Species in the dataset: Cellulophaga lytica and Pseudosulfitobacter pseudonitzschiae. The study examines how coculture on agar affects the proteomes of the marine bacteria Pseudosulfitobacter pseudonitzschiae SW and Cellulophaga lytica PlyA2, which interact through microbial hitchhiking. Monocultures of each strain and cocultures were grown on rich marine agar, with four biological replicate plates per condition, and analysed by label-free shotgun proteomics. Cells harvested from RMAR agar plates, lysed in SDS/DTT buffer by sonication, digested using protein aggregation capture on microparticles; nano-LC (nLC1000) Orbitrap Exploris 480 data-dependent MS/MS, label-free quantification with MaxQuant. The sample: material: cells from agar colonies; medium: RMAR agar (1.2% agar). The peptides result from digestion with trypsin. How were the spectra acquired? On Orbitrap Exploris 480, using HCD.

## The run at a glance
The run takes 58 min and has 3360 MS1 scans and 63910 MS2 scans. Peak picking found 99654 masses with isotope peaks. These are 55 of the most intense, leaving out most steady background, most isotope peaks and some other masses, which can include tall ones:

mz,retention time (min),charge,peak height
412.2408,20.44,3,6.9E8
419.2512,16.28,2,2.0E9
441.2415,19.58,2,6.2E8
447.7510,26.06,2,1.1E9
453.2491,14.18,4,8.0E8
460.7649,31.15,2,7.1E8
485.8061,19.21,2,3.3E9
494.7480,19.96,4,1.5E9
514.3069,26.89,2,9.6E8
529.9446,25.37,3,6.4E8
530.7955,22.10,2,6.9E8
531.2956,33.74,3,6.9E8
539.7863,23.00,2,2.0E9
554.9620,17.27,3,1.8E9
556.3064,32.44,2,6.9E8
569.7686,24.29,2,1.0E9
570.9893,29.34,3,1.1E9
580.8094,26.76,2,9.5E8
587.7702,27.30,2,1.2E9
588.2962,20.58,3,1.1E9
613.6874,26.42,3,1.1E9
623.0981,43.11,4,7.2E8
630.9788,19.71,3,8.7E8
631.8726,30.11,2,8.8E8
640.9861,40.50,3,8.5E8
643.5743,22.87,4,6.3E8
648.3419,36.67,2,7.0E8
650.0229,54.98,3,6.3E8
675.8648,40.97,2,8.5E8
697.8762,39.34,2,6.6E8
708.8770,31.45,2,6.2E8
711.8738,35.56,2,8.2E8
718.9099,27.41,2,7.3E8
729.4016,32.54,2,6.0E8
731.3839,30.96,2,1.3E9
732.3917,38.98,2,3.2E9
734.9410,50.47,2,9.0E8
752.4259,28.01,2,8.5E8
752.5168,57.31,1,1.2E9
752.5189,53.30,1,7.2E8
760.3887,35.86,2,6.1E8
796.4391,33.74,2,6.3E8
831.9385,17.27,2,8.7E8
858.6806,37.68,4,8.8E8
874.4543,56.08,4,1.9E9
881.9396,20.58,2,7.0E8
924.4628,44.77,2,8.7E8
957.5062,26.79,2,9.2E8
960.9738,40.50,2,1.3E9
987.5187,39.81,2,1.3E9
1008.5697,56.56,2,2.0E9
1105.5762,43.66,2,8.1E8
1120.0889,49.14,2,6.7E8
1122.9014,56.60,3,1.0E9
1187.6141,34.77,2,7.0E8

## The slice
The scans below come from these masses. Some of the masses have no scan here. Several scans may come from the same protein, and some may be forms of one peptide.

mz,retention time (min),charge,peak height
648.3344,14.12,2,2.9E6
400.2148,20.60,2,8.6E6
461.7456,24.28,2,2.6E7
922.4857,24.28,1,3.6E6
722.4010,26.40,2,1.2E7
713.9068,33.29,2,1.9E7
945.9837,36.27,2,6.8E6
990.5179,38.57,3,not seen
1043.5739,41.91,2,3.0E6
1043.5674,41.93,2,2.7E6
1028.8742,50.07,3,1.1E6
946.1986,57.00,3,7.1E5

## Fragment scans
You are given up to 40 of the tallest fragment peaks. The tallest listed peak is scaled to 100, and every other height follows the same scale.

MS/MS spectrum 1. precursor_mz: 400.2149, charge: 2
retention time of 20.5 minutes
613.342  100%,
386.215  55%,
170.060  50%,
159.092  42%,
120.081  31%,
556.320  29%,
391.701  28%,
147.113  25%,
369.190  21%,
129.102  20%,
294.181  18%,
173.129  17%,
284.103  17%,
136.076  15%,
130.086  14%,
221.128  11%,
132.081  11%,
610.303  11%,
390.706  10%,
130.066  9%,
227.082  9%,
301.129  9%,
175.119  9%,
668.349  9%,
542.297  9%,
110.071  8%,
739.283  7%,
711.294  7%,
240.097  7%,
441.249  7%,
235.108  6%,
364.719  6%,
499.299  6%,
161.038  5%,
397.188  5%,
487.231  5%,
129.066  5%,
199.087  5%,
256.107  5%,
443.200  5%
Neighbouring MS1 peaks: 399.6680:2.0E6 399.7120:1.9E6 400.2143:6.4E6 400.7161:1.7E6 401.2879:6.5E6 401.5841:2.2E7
Peak assignments:
- 175.119: y_1 +R
- 386.215: y_3 +PN
- 499.299: y_4 +I
- 556.320: y_5 +G
- 613.342: y_6 +G
- 301.129: b_3 +WGG
- 369.190: y_3-NH3
- 391.701: precursor-NH3(2+)
- 159.092: W immonium
Likeliest peptide: WGGIPNR (0.99)
Source protein: Conserved repeat domain protein (Celly_0093, F0RFW8)

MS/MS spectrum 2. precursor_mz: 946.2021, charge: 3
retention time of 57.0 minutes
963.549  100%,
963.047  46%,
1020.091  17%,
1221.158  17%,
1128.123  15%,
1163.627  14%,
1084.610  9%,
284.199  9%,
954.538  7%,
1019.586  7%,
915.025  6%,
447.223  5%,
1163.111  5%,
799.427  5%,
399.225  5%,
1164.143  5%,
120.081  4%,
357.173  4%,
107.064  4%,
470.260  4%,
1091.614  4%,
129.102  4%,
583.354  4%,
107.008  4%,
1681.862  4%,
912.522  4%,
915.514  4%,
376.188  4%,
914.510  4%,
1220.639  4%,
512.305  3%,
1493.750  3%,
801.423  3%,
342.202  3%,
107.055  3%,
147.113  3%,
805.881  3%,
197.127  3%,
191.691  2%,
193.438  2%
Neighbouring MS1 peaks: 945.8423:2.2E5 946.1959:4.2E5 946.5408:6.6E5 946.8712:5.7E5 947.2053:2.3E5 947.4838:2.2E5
Peak assignments:
- 147.113: y_1 +K
- 376.188: y_4 +GGD
- 447.223: y_5 +A
- 914.510: y_18(2+)
- 963.047: y_19(2+) +P
- 1019.586: y_20(2+) +I
- 1220.639: y_24(2+)
- 284.199: b_3 +LGI
- 512.305: b_5 +LD
- 583.354: b_6 +A
- 799.427: b_8 +SE
- 129.102: y_1-H2O
- 954.538: y_19-NH3(2+)
- 342.202: int. ILD
- 399.225: int. GILD
- 120.081: F immonium
- 963.549: y_19(2+) M+1
- 1020.091: y_20(2+) M+1
Likeliest peptide: LGILDASEIPPTFGVIDRVIGIIAGGDK (0.90)
Source protein: Sugar isomerase (SIS) (Celly_0745, F0RBW1)

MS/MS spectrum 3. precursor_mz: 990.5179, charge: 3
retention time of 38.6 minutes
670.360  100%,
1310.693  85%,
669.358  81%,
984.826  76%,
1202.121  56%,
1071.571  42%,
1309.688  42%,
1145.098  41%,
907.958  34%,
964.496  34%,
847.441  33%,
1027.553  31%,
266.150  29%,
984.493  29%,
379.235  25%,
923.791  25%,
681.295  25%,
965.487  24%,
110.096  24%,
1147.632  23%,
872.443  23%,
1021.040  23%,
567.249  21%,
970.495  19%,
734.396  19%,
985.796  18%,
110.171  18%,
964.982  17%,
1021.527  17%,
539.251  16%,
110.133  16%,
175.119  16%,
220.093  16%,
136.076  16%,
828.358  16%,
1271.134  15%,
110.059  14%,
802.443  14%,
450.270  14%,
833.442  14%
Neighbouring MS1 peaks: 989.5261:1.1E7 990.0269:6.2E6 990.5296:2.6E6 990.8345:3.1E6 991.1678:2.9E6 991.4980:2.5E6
Peak assignments: no ion series assigned
Likeliest peptide: no reliable match

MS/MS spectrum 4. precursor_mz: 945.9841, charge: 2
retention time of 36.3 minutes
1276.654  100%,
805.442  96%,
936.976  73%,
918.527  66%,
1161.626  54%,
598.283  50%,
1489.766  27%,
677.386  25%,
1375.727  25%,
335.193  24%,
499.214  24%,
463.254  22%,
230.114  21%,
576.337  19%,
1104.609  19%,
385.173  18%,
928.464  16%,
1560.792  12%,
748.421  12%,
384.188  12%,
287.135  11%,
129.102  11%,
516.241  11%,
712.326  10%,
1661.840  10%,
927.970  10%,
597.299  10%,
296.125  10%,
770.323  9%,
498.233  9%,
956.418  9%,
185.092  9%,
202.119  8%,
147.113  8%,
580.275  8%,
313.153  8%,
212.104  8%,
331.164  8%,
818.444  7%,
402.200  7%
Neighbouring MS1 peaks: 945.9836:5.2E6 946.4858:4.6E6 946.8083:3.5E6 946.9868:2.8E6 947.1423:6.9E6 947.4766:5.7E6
Peak assignments:
- 147.113: y_1 +K
- 335.193: y_3 +ST
- 463.254: y_4 +Q
- 576.337: y_5 +L
- 677.386: y_6 +T
- 748.421: y_7 +A
- 805.442: y_8 +G
- 918.527: y_9 +L
- 1104.609: y_10 +W
- 1161.626: y_11 +G
- 1276.654: y_12 +D
- 1375.727: y_13 +V
- 1489.766: y_14 +N
- 1560.792: y_15 +A
- 1661.840: y_16 +T
- 230.114: b_2 +QT
- 331.164: b_3 +T
- 402.200: b_4 +A
- 516.241: b_5 +N
- 129.102: y_1-H2O
- 212.104: b_2-H2O
- 313.153: b_3-H2O
- 384.188: b_4-H2O
- 385.173: b_4-NH3
- 498.233: b_5-H2O
- 499.214: b_5-NH3
- 597.299: b_6-H2O
- 598.283: b_6-NH3
- 712.326: b_7-H2O
- 956.418: b_9-NH3
- 202.119: a_2
- 936.976: precursor-H2O(2+)
- 287.135: int. TAN
Likeliest peptide: QTTANVDGWLGATLQSTK (0.99)
Source protein: Conserved repeat domain protein (Celly_0093, F0RFW8)

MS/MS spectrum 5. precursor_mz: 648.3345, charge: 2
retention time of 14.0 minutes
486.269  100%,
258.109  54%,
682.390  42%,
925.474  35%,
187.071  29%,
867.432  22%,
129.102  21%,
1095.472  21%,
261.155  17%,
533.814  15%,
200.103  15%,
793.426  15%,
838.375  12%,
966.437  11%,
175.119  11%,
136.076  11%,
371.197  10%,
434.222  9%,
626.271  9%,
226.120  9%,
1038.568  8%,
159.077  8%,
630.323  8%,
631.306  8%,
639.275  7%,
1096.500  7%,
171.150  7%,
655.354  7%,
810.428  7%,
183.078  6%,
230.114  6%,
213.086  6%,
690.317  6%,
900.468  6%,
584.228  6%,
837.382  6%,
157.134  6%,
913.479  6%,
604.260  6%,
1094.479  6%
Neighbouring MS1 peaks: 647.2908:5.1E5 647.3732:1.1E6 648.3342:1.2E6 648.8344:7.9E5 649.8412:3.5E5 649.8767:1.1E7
Peak assignments:
- 261.155: y_2 +NK
- 486.269: y_4 +PQ
- 682.390: y_6 +PV
- 925.474: y_8 +DQ
- 1038.568: y_9 +I
- 187.071: b_2 +DA
- 258.109: b_3 +A
- 371.197: b_4 +I
- 129.102: y_1-H2O
- 793.426: y_7-NH3
- 159.077: a_2
- 230.114: a_3
- 226.120: int. QP
Likeliest peptide: DAAIDQPVPQNK (0.99)
Source protein: Conserved repeat domain protein (Celly_0093, F0RFW8)

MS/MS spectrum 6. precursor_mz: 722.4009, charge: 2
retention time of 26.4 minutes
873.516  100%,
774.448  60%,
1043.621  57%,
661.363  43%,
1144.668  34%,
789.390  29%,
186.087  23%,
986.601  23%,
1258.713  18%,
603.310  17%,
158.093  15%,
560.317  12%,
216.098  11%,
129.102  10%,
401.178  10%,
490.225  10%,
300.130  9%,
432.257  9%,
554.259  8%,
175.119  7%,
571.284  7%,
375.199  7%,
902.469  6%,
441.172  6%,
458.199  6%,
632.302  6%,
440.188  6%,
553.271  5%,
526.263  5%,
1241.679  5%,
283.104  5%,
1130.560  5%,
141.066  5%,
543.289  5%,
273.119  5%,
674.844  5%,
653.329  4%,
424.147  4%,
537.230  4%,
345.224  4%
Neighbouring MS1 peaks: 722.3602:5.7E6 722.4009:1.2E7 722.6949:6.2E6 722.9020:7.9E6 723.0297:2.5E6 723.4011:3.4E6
Peak assignments:
- 175.119: y_1 +R
- 345.224: y_3 +GL
- 432.257: y_4 +S
- 560.317: y_5 +Q
- 661.363: y_6 +T
- 774.448: y_7 +L
- 873.516: y_8 +V
- 986.601: y_9 +I
- 1043.621: y_10 +G
- 1144.668: y_11 +T
- 1258.713: y_12 +N
- 186.087: b_2 +NA
- 300.130: b_3 +N
- 401.178: b_4 +T
- 458.199: b_5 +G
- 571.284: b_6 +I
- 543.289: y_5-NH3
- 1241.679: y_12-NH3
- 283.104: b_3-NH3
- 440.188: b_5-H2O
- 441.172: b_5-NH3
- 553.271: b_6-H2O
- 554.259: b_6-NH3
- 653.329: b_7-NH3
- 158.093: a_2
- 216.098: int. NT
- 273.119: int. NTG
Likeliest peptide: NANTGIVLTQSGLR (0.99)
Source protein: Conserved repeat domain protein (Celly_0093, F0RFW8)
Probable co-eluting peptide: ADGTKFGKTEGGNIWLDAER, 3+, precursor 722.36. Ions: y_3 375.199, y_4 490.225, y_5 603.310, y_6 789.390, y_7 902.469, y_10 1130.560

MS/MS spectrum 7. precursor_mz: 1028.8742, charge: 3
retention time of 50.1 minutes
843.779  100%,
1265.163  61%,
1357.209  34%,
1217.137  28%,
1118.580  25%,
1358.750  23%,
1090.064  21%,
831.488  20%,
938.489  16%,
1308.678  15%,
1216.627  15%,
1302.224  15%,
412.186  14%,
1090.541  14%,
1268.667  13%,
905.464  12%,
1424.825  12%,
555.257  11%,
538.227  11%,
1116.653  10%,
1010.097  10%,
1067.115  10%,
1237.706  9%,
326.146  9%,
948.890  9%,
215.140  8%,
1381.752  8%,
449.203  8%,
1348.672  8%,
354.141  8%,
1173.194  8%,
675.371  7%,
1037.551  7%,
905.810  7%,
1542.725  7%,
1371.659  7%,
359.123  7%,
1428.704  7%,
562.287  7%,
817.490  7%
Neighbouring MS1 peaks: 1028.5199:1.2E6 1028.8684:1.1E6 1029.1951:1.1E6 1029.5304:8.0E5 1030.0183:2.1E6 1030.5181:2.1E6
Peak assignments:
- 938.489: y_9
- 1037.551: y_10 +V
- 412.186: b_3 +TFY
- 1090.541: b_10-NH3
Likeliest peptide: TFYVPNLTGNVSVQSTGPIAVGFLGFNGAR isolated at M+1 (0.60)
Source protein: Conserved repeat domain protein (Celly_0093, F0RFW8), if the peptide is right

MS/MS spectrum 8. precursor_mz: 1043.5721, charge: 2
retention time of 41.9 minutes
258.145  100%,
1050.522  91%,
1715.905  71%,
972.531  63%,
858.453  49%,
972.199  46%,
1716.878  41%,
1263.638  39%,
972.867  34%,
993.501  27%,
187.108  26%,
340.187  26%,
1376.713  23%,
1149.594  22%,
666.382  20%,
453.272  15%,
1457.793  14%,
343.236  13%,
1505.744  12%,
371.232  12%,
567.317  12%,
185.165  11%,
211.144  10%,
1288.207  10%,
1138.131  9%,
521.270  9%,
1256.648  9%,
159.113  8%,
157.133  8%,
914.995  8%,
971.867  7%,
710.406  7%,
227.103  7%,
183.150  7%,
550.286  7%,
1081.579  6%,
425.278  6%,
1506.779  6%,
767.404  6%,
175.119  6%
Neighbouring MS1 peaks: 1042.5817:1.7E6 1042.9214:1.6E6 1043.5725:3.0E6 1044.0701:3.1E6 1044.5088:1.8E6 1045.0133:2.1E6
Peak assignments:
- 175.119: y_1 +R
- 521.270: y_5
- 767.404: y_7 +FV
- 993.501: y_9 +PE
- 1050.522: y_10 +G
- 1149.594: y_11 +V
- 1263.638: y_12 +N
- 1376.713: y_13 +I
- 1505.744: y_14 +E
- 1715.905: y_16 +PL
- 858.453: y_16(2+)
- 914.995: y_17(2+) +I
- 187.108: b_2 +SV
- 258.145: b_3 +A
- 371.232: b_4 +I
- 710.406: b_7 +PLE
- 159.113: a_2
- 343.236: a_4
- 183.150: int. IP-CO
- 211.144: int. IP
- 227.103: int. PE
- 340.187: int. PLE
- 453.272: int. IPLE
- 567.317: int. PLEIN
- 666.382: int. PLEINV
Likeliest peptide: SVAIPLEINVGPEFVTGSTR (0.90)
Source protein: Sugar isomerase (SIS) (Celly_0745, F0RBW1)

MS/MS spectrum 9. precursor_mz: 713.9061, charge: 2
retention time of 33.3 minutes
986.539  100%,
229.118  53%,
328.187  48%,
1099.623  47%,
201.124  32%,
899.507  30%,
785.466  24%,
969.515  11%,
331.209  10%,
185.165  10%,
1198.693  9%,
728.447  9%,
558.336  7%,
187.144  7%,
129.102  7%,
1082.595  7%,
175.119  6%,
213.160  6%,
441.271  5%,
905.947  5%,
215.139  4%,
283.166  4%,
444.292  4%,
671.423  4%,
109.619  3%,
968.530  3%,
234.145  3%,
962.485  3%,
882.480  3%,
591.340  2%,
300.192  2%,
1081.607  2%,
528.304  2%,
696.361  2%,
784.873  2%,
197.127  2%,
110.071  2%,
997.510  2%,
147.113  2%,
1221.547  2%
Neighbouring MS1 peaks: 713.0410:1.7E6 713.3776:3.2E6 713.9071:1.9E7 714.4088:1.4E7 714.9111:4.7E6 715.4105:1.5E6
Peak assignments:
- 175.119: y_1 +R
- 331.209: y_3 +GV
- 444.292: y_4 +I
- 558.336: y_5 +N
- 671.423: y_6 +L
- 728.447: y_7 +G
- 785.466: y_8 +G
- 899.507: y_9 +N
- 986.539: y_10 +S
- 1099.623: y_11 +I
- 1198.693: y_12 +V
- 229.118: b_2 +DI
- 328.187: b_3 +V
- 441.271: b_4 +I
- 528.304: b_5 +S
- 882.480: y_9-NH3
- 968.530: y_10-H2O
- 969.515: y_10-NH3
- 1081.607: y_11-H2O
- 1082.595: y_11-NH3
- 591.340: y_12-NH3(2+)
- 201.124: a_2
- 300.192: a_3
- 185.165: int. IV-CO
- 213.160: int. IV
Likeliest peptide: DIVISNGGLNIGVR (0.99)
Source protein: Conserved repeat domain protein (Celly_0093, F0RFW8)

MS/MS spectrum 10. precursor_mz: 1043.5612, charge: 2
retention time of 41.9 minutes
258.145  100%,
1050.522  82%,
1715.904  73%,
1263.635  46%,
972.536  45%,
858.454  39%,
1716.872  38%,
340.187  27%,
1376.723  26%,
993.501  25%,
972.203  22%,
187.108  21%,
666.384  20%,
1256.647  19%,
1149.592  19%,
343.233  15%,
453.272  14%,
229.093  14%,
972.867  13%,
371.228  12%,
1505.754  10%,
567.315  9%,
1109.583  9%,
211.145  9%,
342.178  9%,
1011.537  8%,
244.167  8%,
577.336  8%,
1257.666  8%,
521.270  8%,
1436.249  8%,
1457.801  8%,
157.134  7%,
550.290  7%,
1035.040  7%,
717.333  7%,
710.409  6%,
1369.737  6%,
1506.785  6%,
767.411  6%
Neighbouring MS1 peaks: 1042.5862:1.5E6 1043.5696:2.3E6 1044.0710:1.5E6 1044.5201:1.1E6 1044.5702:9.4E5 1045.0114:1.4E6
The same precursor as scan 8 and at about the same time. The peaks in common include scan 8's y_9, y_10, y_11, y_12, y_13, y_14, y_16 and y_16(2+).
Peak assignments:
- 521.270: y_5
- 767.411: y_7 +FV
- 993.501: y_9 +PE
- 1050.522: y_10 +G
- 1149.592: y_11 +V
- 1263.635: y_12 +N
- 1376.723: y_13 +I
- 1505.754: y_14 +E
- 1715.904: y_16 +PL
- 858.454: y_16(2+)
- 187.108: b_2 +SV
- 258.145: b_3 +A
- 371.228: b_4 +I
- 710.409: b_7 +PLE
- 343.233: a_4
- 211.145: int. IP
- 340.187: int. PLE
- 453.272: int. IPLE
- 567.315: int. PLEIN
- 666.384: int. PLEINV
Likeliest peptide: SVAIPLEINVGPEFVTGSTR (0.99)
Source protein: Sugar isomerase (SIS) (Celly_0745, F0RBW1)
Probable co-eluting peptide: NNINNFIFSSSATVYGLPK, 2+, precursor 1043.53. Ions: b_2 229.093, y_2 244.167, b_3 342.178, y_5 577.336, b_6 717.333, y_11 1109.583, y_12 1256.647, y_13 1369.737

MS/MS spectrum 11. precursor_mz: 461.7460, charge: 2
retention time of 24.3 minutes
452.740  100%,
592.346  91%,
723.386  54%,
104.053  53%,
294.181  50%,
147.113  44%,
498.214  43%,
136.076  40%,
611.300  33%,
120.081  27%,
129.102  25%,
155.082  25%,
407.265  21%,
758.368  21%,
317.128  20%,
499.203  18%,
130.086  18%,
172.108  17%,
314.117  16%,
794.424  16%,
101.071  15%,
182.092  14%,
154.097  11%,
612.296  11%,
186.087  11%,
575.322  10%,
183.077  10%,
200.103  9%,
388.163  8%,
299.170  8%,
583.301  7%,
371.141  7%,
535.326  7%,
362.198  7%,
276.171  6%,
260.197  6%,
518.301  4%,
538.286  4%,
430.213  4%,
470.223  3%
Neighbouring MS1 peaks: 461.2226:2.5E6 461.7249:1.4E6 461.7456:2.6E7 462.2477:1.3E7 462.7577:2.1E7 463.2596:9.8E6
Peak assignments:
- 147.113: y_1 +K
- 294.181: y_2 +F
- 407.265: y_3 +I
- 535.326: y_4 +Q
- 592.346: y_5 +G
- 723.386: y_6 +M
- 362.198: y_6(2+)
- 794.424: y_7 +A
- 200.103: b_2 +QA
- 388.163: b_4 +MG
- 129.102: y_1-H2O
- 130.086: y_1-NH3
- 276.171: y_2-H2O
- 518.301: y_4-NH3
- 575.322: y_5-NH3
- 182.092: b_2-H2O
- 183.077: b_2-NH3
- 314.117: b_3-NH3
- 371.141: b_4-NH3
- 498.214: b_5-H2O
- 499.203: b_5-NH3
- 611.300: b_6-H2O
- 758.368: b_7-H2O
- 101.071: a_1
- 172.108: a_2
- 452.740: precursor-H2O(2+)
- 186.087: int. GQ
- 299.170: int. GQI
- 317.128: int. MGQ
- 430.213: int. MGQI
- 104.053: M immonium
- 120.081: F immonium
Likeliest peptide: QAMGQIFK (0.99)
Source protein: Conserved repeat domain protein (Celly_0093, F0RFW8)

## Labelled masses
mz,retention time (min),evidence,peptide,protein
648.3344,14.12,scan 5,DAAIDQPVPQNK,Conserved repeat domain protein (F0RFW8)
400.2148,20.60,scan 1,WGGIPNR,Conserved repeat domain protein (F0RFW8)
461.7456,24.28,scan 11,QAMGQIFK,Conserved repeat domain protein (F0RFW8)
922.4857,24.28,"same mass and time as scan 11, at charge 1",QAMGQIFK,Conserved repeat domain protein (F0RFW8)
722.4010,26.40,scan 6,NANTGIVLTQSGLR,Conserved repeat domain protein (F0RFW8)
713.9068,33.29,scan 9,DIVISNGGLNIGVR,Conserved repeat domain protein (F0RFW8)
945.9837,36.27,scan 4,QTTANVDGWLGATLQSTK,Conserved repeat domain protein (F0RFW8)
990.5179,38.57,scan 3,unknown,-
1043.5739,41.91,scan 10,SVAIPLEINVGPEFVTGSTR,Sugar isomerase (SIS) (F0RBW1)
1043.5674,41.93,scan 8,SVAIPLEINVGPEFVTGSTR,Sugar isomerase (SIS) (F0RBW1)
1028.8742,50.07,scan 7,TFYVPNLTGNVSVQSTGPIAVGFLGFNGAR isolated at M+1 (uncertain),"Conserved repeat domain protein (F0RFW8), if the peptide is right"
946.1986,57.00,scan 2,LGILDASEIPPTFGVIDRVIGIIAGGDK,Sugar isomerase (SIS) (F0RBW1)

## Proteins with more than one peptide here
- Scans 1, 4, 5, 6, 9 and 11: 6 peptides of Conserved repeat domain protein (Celly_0093, F0RFW8). These scans cover residues 99-112, 142-156, 220-251 and 258-269 of its 648 residues. Scan 7 may belong here too.
- Scans 2, 8 and 10: 2 peptides of Sugar isomerase (SIS) (Celly_0745, F0RBW1). These scans cover residues 75-102 and 173-192 of its 272 residues.